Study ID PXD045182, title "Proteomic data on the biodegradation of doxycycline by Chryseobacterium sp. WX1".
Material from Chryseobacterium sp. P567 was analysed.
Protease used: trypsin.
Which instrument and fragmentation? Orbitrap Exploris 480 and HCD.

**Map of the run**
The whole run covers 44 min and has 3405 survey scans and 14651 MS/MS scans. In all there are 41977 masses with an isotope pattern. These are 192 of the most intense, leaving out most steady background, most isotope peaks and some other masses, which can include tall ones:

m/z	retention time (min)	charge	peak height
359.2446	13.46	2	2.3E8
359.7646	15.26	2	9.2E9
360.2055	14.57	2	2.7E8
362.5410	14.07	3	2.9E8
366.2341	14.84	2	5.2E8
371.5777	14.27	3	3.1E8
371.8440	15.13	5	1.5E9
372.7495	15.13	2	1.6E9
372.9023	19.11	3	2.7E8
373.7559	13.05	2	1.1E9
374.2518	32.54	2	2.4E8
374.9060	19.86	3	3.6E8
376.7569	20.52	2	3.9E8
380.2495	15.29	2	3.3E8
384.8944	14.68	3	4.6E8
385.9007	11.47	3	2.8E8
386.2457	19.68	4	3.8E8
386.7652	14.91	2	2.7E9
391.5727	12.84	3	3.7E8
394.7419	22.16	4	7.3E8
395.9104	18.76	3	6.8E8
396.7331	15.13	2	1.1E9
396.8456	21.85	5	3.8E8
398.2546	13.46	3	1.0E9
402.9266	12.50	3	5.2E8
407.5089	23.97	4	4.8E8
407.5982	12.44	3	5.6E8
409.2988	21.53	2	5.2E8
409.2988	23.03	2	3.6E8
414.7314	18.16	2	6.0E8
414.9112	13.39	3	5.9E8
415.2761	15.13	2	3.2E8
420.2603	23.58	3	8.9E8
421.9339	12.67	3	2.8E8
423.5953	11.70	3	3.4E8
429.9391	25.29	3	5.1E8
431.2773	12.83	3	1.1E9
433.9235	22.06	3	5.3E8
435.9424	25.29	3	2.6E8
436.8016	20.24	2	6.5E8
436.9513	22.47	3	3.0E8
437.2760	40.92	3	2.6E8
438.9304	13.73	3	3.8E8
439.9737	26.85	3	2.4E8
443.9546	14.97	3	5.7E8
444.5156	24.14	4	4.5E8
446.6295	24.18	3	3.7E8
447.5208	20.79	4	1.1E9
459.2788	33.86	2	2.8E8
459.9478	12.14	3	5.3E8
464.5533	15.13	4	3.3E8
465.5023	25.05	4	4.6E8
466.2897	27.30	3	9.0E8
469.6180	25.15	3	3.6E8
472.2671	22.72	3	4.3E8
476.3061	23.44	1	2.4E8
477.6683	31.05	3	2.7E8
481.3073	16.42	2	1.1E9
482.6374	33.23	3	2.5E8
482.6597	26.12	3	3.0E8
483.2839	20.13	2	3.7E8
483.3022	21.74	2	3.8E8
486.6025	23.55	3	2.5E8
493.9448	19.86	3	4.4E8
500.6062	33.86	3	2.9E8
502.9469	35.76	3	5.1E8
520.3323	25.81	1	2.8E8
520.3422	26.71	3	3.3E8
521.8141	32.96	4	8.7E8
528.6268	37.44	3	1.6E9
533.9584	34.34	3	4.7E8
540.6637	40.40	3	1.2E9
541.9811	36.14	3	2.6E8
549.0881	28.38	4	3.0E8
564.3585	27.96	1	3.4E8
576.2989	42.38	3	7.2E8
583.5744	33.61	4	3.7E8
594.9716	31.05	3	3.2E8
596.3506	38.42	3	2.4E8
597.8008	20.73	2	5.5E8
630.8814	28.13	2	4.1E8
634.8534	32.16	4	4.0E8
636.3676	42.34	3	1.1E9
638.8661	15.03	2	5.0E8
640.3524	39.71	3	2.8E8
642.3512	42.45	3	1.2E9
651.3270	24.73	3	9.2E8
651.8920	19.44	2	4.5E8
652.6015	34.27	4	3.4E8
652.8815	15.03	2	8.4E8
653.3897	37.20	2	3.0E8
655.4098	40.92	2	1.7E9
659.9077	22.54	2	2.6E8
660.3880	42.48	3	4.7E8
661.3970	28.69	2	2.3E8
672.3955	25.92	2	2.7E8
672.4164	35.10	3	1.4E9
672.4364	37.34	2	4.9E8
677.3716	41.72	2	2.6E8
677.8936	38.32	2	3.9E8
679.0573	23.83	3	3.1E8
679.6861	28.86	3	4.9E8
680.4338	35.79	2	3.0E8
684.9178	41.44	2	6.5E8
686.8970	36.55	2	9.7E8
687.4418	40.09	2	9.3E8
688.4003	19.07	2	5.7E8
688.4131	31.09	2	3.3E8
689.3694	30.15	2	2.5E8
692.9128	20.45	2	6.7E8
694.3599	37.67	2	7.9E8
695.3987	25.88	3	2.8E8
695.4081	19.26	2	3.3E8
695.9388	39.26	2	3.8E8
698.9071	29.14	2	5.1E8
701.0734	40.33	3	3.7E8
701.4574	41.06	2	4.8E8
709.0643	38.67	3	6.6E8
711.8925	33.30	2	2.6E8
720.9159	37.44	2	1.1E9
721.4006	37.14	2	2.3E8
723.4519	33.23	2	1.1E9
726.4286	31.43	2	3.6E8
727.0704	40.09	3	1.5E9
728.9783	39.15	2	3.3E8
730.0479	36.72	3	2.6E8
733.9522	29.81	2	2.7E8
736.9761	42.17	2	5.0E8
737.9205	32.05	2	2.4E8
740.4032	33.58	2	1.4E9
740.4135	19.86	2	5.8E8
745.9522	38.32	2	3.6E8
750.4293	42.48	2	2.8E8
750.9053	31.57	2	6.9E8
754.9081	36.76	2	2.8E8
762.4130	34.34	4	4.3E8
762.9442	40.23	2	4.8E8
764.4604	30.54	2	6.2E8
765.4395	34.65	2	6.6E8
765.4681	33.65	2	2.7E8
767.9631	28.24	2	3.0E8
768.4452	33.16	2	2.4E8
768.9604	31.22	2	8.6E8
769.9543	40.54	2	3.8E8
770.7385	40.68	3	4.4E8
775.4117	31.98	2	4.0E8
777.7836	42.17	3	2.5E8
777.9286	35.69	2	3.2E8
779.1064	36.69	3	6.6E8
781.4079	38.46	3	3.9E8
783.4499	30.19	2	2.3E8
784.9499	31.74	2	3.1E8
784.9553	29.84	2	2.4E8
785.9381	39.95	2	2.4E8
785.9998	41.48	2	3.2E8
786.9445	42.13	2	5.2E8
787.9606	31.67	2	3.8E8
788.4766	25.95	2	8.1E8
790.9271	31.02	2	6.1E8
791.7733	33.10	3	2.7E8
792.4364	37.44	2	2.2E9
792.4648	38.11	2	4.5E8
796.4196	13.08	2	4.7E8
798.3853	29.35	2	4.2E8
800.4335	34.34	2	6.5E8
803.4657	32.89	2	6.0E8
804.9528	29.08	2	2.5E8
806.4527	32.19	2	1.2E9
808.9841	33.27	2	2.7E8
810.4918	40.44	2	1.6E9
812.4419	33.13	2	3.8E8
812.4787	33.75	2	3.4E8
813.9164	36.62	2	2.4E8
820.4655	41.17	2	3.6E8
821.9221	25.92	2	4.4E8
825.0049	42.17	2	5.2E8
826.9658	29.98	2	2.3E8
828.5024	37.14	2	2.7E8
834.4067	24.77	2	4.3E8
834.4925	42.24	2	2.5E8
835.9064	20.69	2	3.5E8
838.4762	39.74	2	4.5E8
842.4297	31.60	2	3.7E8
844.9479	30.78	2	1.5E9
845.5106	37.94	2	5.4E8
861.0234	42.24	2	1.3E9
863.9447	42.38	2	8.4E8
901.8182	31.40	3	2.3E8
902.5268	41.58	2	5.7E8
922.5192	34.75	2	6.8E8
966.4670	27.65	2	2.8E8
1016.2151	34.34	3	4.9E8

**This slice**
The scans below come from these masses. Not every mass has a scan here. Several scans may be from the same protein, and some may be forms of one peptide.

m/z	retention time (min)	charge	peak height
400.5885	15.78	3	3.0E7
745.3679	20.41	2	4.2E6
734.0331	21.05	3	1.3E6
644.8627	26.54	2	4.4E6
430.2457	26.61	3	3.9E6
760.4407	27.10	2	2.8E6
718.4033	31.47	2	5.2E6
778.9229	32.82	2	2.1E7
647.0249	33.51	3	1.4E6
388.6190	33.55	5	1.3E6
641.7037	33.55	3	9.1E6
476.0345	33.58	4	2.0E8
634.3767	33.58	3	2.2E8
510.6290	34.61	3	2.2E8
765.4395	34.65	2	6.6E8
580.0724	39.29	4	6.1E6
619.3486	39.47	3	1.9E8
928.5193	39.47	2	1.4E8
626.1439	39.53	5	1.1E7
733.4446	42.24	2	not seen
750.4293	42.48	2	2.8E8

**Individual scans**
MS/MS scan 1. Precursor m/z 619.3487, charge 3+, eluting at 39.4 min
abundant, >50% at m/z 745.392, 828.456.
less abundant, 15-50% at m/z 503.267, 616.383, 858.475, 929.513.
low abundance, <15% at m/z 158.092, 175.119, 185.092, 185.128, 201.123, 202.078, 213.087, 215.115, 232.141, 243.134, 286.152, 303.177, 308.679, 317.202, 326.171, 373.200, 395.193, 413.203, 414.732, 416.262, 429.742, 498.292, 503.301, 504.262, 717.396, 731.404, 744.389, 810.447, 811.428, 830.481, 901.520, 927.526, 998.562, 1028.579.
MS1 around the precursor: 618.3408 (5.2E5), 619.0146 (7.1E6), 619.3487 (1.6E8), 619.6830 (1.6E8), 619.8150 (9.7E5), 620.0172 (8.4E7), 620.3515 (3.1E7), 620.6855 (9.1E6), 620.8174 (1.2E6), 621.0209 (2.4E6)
Best hit: (+229.16)-SADIEIAVPDISLAGR (99%)
Explained peaks: 745.392 b5, 828.456 y8, 929.513 b7, 616.383 y6, 858.475 b6, 503.267 b3, 213.087 int. PD, 731.404 y7, 414.732 y8 2+, 998.562 y10, 927.526 y9, 717.396 a5, 175.119 y1, 185.092 int. PD-CO, 416.262 y4, 326.171 int. PDI, 1028.579 b8, 303.177 y3, 413.203 int. PDIS, 811.428 y8-NH3, 901.520 a7, 286.152 y3-NH3, 830.481 a6, 232.141 y2, 158.092 y1-NH3, 201.123 int. IS, 317.202 b1, 810.447 y8-H2O, 185.128 int. IA, 243.134 int. IE, 215.115 y2-NH3

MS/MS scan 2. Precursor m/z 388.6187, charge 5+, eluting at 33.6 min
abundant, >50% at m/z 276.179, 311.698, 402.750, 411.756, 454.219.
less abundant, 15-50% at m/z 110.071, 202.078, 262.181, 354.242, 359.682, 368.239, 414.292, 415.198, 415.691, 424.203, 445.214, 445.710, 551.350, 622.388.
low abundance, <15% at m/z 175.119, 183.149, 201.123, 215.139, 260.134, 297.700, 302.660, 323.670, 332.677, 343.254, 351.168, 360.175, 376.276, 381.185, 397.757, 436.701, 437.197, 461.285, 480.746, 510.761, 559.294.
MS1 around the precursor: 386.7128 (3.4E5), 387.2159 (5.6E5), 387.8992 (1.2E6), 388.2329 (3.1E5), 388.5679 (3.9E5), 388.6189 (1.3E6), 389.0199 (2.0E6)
Best hit: (+229.16)-LAHAISPIENPIQIR, carrying a calcium ion in place of two protons (+37.947 Da) at an undetermined site (90%)
Explained peaks: 276.179 b3 2+, 454.219 y7 2+, 402.750 b6-H2O 2+, 411.756 b6 2+, 311.698 b4 2+, 110.071 immonium H, 445.214 y7-H2O 2+, 414.292 b2, 551.350 b3, 368.239 b5 2+, 445.710 y7-NH3 2+, 622.388 b4, 510.761 y8 2+, 175.119 y1, 201.123 int. IS, 343.254 b1

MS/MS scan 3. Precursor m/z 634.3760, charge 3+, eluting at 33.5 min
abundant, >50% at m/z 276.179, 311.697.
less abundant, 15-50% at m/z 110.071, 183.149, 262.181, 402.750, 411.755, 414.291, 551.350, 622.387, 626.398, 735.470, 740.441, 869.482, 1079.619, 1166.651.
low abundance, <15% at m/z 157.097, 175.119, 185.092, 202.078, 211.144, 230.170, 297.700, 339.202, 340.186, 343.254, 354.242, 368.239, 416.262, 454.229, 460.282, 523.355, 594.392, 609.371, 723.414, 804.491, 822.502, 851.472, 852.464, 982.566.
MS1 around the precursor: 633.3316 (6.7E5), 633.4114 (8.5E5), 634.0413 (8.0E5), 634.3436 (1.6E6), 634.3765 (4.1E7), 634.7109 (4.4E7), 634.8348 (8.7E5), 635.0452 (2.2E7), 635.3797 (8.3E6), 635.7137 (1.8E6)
Against scan 2, the neutral mass is about 37.95 Da lighter. The peaks in common include scan 2's b2, b3, b3 2+, b4, b4 2+, b5 2+, b6 2+ and y1.
Best hit: (+229.16)-LAHAISPIENPIQIR (99%)
Explained peaks: 276.179 b3 2+, 311.697 b4 2+, 622.387 b4, 551.350 b3, 414.291 b2, 626.398 y5, 869.482 y7, 1079.619 y9, 110.071 immonium H, 183.149 int. PI-CO, 740.441 y6, 402.750 b6-H2O 2+, 1166.651 y10, 411.755 b6 2+, 735.470 b5, 982.566 y8, 175.119 y1, 822.502 b6, 211.144 int. PI, 343.254 b1, 523.355 a3, 460.282 b7 2+, 804.491 b6-H2O, 339.202 int. PIQ, 185.092 int. SP, 594.392 a4, 416.262 y3, 368.239 b5 2+, 340.186 int. PIE, 157.097 int. SP-CO, 454.229 int. PIEN, 609.371 y5-NH3, 852.464 y7-NH3, 851.472 y7-H2O, 723.414 y6-NH3, 230.170 intact tag

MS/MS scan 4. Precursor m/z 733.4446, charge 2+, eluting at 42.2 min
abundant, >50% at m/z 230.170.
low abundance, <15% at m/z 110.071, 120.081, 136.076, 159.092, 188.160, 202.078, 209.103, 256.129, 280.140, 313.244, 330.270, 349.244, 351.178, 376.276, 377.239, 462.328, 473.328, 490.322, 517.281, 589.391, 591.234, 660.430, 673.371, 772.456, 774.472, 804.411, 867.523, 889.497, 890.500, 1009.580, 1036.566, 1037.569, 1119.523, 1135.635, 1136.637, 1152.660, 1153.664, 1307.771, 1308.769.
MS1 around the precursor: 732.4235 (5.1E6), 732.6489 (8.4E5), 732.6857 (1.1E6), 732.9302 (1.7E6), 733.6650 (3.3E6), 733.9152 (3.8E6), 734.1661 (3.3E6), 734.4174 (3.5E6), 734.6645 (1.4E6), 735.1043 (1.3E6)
Best hit: (+229.16)-LNPEIFFK(+229.16) (35%)
Explained peaks: 230.170 intact tag, 120.081 immonium F, 376.276 y1, 1009.580 y6

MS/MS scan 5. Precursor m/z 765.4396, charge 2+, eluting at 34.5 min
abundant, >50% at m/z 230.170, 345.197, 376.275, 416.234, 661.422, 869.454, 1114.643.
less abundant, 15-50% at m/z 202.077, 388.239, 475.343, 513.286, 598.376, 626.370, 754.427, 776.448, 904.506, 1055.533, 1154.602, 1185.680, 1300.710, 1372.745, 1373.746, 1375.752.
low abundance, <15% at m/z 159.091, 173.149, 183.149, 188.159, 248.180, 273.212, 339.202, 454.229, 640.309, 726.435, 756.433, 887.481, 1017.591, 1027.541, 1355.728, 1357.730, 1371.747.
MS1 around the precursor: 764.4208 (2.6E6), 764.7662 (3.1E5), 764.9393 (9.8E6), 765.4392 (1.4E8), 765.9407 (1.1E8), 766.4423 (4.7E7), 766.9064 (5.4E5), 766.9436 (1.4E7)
Best hit: (+229.16)-DAPIQDWVK(+229.16) (99%)
Explained peaks: 661.422 y3, 869.454 b6, 345.197 b1, 416.234 b2, 376.275 y1, 230.170 intact tag, 1114.643 y7, 388.239 a2, 1185.680 y8, 776.448 y4, 475.343 y2, 904.506 y5, 1055.533 b7, 626.370 b4, 1154.602 b8, 754.427 b5, 513.286 b3, 598.376 a4, 756.433 prec-H2O 2+, 1027.541 a7, 454.229 int. PIQD, 159.091 immonium W, 1017.591 y6, 887.481 y5-NH3, 339.202 int. PIQ, 726.435 a5, 640.309 int. PIQDW

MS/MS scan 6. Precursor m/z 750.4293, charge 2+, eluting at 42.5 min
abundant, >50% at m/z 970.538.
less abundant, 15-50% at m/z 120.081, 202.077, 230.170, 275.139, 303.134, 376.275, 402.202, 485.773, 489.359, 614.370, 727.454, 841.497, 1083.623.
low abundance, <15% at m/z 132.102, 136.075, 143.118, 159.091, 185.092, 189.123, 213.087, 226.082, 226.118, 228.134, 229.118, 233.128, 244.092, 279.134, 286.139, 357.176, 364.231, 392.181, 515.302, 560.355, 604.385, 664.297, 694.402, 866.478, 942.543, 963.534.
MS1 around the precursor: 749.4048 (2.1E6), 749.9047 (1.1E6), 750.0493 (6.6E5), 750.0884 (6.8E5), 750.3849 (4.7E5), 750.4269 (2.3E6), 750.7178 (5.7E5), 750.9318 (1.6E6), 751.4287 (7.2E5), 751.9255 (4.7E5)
Best hit: (+229.16)-PSTVLNEIIDGI (99%)
Explained peaks: 970.538 b7, 614.370 b4, 727.454 b5, 841.497 b6, 1083.623 b8, 230.170 intact tag, 244.092 int. NE, 942.543 a7, 515.302 b3, 228.134 int. LN, 229.118 int. ID, 189.123 y2, 357.176 int. LNE, 132.102 y1, 226.082 int. NE-H2O, 286.139 y3-H2O

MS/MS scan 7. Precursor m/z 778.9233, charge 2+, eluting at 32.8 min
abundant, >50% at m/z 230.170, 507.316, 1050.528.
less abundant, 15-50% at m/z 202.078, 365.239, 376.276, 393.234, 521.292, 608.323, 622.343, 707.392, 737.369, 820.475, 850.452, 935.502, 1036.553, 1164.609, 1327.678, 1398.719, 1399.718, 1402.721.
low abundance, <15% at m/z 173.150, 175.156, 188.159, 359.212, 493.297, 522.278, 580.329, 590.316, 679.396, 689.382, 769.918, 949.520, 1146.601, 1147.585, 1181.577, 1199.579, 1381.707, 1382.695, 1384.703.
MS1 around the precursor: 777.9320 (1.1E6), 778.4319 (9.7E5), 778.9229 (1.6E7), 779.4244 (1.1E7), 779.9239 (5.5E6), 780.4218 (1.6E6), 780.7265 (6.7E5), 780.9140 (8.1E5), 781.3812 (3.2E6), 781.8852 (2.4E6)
Best hit: (+229.16)-YQSVIDDMK(+229.16) (99%)
Explained peaks: 230.170 intact tag, 507.316 y2, 1050.528 b7, 622.343 y3, 393.234 b1, 707.392 b4, 935.502 b6, 521.292 b2, 608.323 b3, 376.276 y1, 850.452 y5, 737.369 y4, 1036.553 y7, 365.239 a1, 820.475 b5, 1164.609 y8, 679.396 a4, 769.918 prec-H2O 2+, 949.520 y6, 1181.577 b8, 1147.585 y8-NH3, 493.297 a2, 580.329 a3, 689.382 b4-H2O, 1146.601 y8-H2O, 590.316 b3-H2O

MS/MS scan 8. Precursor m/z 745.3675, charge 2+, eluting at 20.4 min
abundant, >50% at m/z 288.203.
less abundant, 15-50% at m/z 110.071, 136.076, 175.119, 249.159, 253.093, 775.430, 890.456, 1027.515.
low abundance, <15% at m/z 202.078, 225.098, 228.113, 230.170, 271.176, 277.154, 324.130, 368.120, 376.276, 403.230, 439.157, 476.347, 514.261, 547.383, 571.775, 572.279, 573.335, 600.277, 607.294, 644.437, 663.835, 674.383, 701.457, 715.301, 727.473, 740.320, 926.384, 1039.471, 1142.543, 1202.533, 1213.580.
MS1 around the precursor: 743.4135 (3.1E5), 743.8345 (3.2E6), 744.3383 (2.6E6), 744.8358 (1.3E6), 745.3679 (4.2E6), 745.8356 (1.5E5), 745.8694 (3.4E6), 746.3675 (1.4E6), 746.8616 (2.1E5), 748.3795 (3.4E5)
Best hit: YLADHDTTGLDIR (99%)
Explained peaks: 288.203 y2, 136.076 immonium Y, 249.159 a2, 890.456 y8, 775.430 y7, 110.071 immonium H, 253.093 int. DH, 175.119 y1, 1027.515 y9, 277.154 b2, 1213.580 y11, 514.261 y9 2+, 674.383 y6, 1142.543 y10, 439.157 int. ADHD, 573.335 y5, 607.294 y11 2+, 1202.533 b11, 572.279 a5, 324.130 int. ADH, 715.301 b6, 571.775 y10 2+, 368.120 int. DHD, 600.277 b5, 271.176 y2-NH3, 225.098 int. DH-CO, 663.835 y12 2+, 403.230 y3

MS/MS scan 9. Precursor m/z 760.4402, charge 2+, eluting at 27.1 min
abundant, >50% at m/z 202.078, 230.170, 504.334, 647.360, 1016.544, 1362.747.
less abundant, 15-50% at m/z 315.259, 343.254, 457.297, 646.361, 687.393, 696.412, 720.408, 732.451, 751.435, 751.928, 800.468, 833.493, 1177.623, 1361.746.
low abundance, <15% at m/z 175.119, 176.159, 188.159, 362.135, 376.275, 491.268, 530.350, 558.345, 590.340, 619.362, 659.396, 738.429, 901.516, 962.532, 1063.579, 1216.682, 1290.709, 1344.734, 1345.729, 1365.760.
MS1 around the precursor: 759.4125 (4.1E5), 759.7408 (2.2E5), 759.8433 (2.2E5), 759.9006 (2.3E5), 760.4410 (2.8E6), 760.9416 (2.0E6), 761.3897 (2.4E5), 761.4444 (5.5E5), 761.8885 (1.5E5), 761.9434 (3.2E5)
Best hit: (+229.16)-LNTELTN(+0.98)K(+229.16)Q (99%)
Explained peaks: 230.170 intact tag, 504.334 y2, 1016.544 b7, 687.393 b4, 751.928 prec-NH3 2+, 1177.623 y8, 343.254 b1, 315.259 a1, 833.493 y5, 457.297 b2, 720.408 y4, 751.435 prec-H2O 2+, 800.468 b5, 619.362 y3, 1063.579 y7, 962.532 y6, 558.345 b3, 901.516 b6, 530.350 a3, 659.396 a4

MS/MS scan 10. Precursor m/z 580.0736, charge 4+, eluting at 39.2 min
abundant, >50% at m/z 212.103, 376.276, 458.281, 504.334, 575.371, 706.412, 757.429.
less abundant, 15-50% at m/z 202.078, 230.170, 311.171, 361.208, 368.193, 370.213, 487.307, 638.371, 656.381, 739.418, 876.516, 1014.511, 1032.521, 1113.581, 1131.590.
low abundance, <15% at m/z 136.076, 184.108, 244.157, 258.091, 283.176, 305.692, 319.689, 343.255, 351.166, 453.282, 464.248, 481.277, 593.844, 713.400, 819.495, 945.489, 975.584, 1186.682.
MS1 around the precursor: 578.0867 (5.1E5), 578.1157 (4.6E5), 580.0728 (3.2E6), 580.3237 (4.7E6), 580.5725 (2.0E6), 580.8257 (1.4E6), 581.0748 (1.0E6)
Best hit: (+229.16)-LDPTTMGSVPNVGLMAQK(+229.16) (99%)
Explained peaks: 575.371 y3, 458.281 b2, 212.103 int. PN, 376.276 y1, 504.334 y2, 706.412 y4, 757.429 b5, 739.418 b5-H2O, 876.516 y6, 230.170 intact tag, 1014.511 b8-H2O, 638.371 b4-H2O, 656.381 b4, 311.171 int. VPN, 368.193 int. PNVG, 487.307 y2-NH3, 1131.590 b9, 1032.521 b8, 1113.581 b9-H2O, 593.844 y9 2+, 481.277 int. PNVGL, 819.495 y5, 975.584 y7, 184.108 int. PN-CO, 343.255 b1, 244.157 y2-NH3 2+, 1186.682 y9, 945.489 b7

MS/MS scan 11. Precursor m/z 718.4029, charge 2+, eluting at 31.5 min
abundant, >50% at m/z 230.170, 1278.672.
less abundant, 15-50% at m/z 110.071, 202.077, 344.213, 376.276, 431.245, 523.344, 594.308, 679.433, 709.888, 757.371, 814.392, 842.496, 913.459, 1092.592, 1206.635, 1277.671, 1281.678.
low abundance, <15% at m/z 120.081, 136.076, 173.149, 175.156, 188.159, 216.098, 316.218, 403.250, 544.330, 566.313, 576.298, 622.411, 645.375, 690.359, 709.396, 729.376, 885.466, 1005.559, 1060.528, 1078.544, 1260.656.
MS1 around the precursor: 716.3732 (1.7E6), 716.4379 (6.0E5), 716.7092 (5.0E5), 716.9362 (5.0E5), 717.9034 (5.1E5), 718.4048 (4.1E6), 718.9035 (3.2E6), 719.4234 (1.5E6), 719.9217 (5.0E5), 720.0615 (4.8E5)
Best hit: (+229.16)-NSYYGVFK(+229.16) (99%)
Explained peaks: 230.170 intact tag, 376.276 y1, 523.344 y2, 679.433 y4, 431.245 b2, 913.459 b6, 814.392 b5, 594.308 b3, 344.213 b1, 842.496 y5, 757.371 b4, 709.888 prec-NH3 2+, 1092.592 y7, 885.466 a6, 566.313 a3, 403.250 a2, 1060.528 b7, 1005.559 y6, 120.081 immonium F, 709.396 prec-H2O 2+, 316.218 a1, 729.376 a4, 622.411 y3, 136.076 immonium Y, 576.298 b3-H2O

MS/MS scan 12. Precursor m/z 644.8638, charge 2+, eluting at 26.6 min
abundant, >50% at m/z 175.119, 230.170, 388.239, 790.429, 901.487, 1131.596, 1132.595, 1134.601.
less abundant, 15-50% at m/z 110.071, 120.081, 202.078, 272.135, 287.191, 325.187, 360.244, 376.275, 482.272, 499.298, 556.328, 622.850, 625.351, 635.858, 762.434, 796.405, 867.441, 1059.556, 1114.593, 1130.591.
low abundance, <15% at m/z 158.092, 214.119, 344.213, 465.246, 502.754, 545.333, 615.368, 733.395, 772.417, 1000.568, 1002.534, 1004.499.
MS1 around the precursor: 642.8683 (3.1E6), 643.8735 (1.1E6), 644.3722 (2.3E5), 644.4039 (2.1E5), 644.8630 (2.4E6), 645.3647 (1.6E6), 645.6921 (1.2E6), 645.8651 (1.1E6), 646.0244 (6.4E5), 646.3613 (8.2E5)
Best hit: (+229.16)-GTPASFPLNR (99%)
Explained peaks: 901.487 y8, 790.429 b6, 175.119 y1, 230.170 intact tag, 388.239 b2, 360.244 a2, 120.081 immonium F, 482.272 y4-NH3, 762.434 a6, 287.191 b1, 272.135 y2-NH3, 635.858 prec-H2O 2+, 499.298 y4, 625.351 b5-H2O, 556.328 b4, 325.187 int. PLN, 1002.534 y9, 772.417 b6-H2O, 158.092 y1-NH3, 733.395 y6, 1000.568 b8

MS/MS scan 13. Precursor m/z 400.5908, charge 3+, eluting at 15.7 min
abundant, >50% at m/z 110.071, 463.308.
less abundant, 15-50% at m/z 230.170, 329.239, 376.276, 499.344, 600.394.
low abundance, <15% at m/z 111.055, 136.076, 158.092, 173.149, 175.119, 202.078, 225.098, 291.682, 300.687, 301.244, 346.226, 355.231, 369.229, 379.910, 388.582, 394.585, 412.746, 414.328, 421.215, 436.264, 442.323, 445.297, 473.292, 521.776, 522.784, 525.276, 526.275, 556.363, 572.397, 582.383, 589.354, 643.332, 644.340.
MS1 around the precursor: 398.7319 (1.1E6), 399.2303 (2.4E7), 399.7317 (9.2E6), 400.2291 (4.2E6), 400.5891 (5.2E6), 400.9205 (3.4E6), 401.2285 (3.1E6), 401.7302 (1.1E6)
Best hit: (+229.16)-VLGTHSK(+229.16) (90%)
Explained peaks: 110.071 immonium H, 463.308 y2, 499.344 b3, 230.170 intact tag, 600.394 b4, 376.276 y1, 329.239 b1, 572.397 a4, 300.687 y3 2+, 582.383 b4-H2O, 291.682 y3-H2O 2+, 442.323 b2, 394.585 prec-H2O 3+, 301.244 a1, 445.297 y2-H2O, 436.264 y6 2+, 369.229 b5 2+, 412.746 b6 2+, 225.098 int. HS, 414.328 a2

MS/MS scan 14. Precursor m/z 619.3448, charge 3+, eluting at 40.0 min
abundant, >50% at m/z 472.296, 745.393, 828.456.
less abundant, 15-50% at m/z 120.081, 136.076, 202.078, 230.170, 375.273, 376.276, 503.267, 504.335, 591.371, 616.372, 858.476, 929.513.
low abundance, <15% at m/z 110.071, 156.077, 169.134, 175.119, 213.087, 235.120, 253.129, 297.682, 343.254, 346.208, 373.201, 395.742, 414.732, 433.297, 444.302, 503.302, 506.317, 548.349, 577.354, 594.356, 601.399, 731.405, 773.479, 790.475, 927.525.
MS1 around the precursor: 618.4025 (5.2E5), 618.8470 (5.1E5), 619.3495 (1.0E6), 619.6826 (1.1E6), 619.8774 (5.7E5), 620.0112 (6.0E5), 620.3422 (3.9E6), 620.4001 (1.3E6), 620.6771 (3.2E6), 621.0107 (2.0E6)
The same precursor as scan 1. Recurring here: scan 1's b6, b7, y1, y6, y7, y8, y8 2+ and y9.
Best hit: (+229.16)-SADIEIAVPDISLAGR (90%)
Explained peaks: 745.393 b5, 828.456 y8, 230.170 intact tag, 929.513 b7, 616.372 y6, 858.476 b6, 503.267 b3, 731.405 y7, 175.119 y1, 414.732 y8 2+, 927.525 y9

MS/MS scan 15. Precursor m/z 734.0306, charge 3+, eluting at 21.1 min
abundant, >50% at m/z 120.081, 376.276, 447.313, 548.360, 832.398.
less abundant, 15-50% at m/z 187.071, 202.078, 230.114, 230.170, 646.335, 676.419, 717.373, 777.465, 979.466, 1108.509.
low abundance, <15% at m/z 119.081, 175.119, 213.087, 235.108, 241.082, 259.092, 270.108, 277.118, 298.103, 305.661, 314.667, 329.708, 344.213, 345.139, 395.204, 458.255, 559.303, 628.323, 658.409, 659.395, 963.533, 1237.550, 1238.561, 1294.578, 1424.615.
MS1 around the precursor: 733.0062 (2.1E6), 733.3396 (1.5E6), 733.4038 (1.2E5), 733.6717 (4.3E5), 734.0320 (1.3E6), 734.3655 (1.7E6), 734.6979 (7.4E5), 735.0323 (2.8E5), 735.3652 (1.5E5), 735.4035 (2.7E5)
Best hit: (+229.16)-NNTSADFEEGETQTAK(+229.16) (99%)
Explained peaks: 832.398 b6, 548.360 y3, 447.313 y2, 120.081 immonium F, 376.276 y1, 979.466 b7, 777.465 y5, 230.170 intact tag, 676.419 y4, 1108.509 b8, 717.373 b5, 230.114 int. TQ, 646.335 b4, 187.071 int. AD, 1238.561 b9 M+1, 559.303 b3, 659.395 y4-NH3, 277.118 int. FE, 1237.550 b9, 458.255 b2, 658.409 y4-H2O, 963.533 y7, 259.092 int. EE, 1294.578 b10, 344.213 b1, 329.708 y4-H2O 2+, 241.082 int. EE-H2O, 628.323 b4-H2O

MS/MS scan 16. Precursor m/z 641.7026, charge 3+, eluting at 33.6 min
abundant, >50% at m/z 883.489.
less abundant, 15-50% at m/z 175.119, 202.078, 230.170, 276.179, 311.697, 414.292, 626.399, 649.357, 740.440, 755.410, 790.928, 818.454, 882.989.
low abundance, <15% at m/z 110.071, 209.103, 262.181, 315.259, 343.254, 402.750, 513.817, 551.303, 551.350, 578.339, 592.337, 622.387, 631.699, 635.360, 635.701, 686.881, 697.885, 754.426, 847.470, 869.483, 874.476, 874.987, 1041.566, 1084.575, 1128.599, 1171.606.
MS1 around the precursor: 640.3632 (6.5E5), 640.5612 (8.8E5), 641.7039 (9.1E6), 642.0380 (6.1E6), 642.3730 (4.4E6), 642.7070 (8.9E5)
Compared with scan 3, the neutral mass is about 21.98 Da heavier. Shared peaks include scan 3's b2, b3, b3 2+, b4, b4 2+, y1, y5 and y6.
Best hit: (+229.16)-LAHAISPIENPIQIR + a sodium ion in place of a proton (+21.982 Da) (site open) (90%)
Explained peaks: 175.119 y1, 276.179 b3 2+, 790.928 y14 2+, 230.170 intact tag, 818.454 b13 2+, 649.357 b10 2+, 740.440 y6, 414.292 b2, 311.697 b4 2+, 755.410 y13 2+, 626.399 y5, 592.337 b9 2+, 110.071 immonium H, 343.254 b1, 622.387 b4, 1084.575 y9-NH3, 1171.606 y10-NH3, 635.701 prec-H2O 3+, 551.350 b3, 754.426 b12 2+, 686.881 y12 2+, 315.259 a1, 402.750 b6-H2O 2+, 209.103 int. AH, 697.885 b11 2+, 551.303 y9 2+

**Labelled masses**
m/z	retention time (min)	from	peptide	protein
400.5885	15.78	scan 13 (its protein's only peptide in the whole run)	(+229.16)-VLGTHSK(+229.16)	Uncharacterized protein (A0A411DQ22) (rests on one peptide)
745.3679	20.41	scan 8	YLADHDTTGLDIR	Isocitrate dehydrogenase [NADP] (A0A411DM65)
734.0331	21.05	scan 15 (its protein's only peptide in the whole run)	(+229.16)-NNTSADFEEGETQTAK(+229.16)	MFS transporter (A0A411DPW0) (rests on one peptide)
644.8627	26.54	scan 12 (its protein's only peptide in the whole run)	(+229.16)-GTPASFPLNR	Peptidyl-prolyl cis-trans isomerase (A0A411DPS7) (rests on one peptide)
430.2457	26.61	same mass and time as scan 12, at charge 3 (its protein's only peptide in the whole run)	(+229.16)-GTPASFPLNR	Peptidyl-prolyl cis-trans isomerase (A0A411DPS7) (rests on one peptide)
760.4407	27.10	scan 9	(+229.16)-LNTELTN(+0.98)K(+229.16)Q	rpmC
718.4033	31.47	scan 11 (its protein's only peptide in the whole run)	(+229.16)-NSYYGVFK(+229.16)	TonB-dependent receptor (A0A411DP47) (rests on one peptide)
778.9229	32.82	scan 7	(+229.16)-YQSVIDDMK(+229.16)	Isocitrate dehydrogenase [NADP] (A0A411DM65)
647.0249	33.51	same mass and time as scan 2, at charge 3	(+229.16)-LAHAISPIENPIQIR with a calcium ion in place of two protons (+37.947 Da); the site is not settled	rpmC
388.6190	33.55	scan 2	(+229.16)-LAHAISPIENPIQIR with a calcium ion in place of two protons (+37.947 Da) (unlocalised)	rpmC
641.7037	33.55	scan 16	(+229.16)-LAHAISPIENPIQIR and a sodium ion in place of a proton (+21.982 Da), position not fixed by the fragments	rpmC
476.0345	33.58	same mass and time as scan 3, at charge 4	(+229.16)-LAHAISPIENPIQIR	rpmC
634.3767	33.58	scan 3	(+229.16)-LAHAISPIENPIQIR	rpmC
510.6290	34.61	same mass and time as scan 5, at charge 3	(+229.16)-DAPIQDWVK(+229.16)	Isocitrate dehydrogenase [NADP] (A0A411DM65)
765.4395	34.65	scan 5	(+229.16)-DAPIQDWVK(+229.16)	Isocitrate dehydrogenase [NADP] (A0A411DM65)
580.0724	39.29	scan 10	(+229.16)-LDPTTMGSVPNVGLMAQK(+229.16)	Isocitrate dehydrogenase [NADP] (A0A411DM65)
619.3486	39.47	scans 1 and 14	(+229.16)-SADIEIAVPDISLAGR	Isocitrate dehydrogenase [NADP] (A0A411DM65)
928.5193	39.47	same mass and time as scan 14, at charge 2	(+229.16)-SADIEIAVPDISLAGR	Isocitrate dehydrogenase [NADP] (A0A411DM65)
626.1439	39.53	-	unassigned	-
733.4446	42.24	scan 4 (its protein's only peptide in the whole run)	(+229.16)-LNPEIFFK(+229.16) (only a guess)	DNA-binding response regulator (A0AAD0YW08), if the peptide is right (rests on one peptide)
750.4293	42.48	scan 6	(+229.16)-PSTVLNEIIDGI	Isocitrate dehydrogenase [NADP] (A0A411DM65)

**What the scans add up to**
- Scans 1, 5, 6, 7, 8, 10 and 14: 6 peptides of Isocitrate dehydrogenase [NADP] (EU348_09720, A0A411DM65, Chryseobacterium indologenes). These scans cover residues 33-48, 385-393, 398-415, 462-470, 504-516 and 728-739 of its 739 residues.
- Scans 2, 3, 9 and 16: 2 peptides of Large ribosomal subunit protein uL29 (rpmC, A0A1N7MVM9, Chryseobacterium gambrini). These scans cover residues 30-44 and 53-61 of its 61 residues.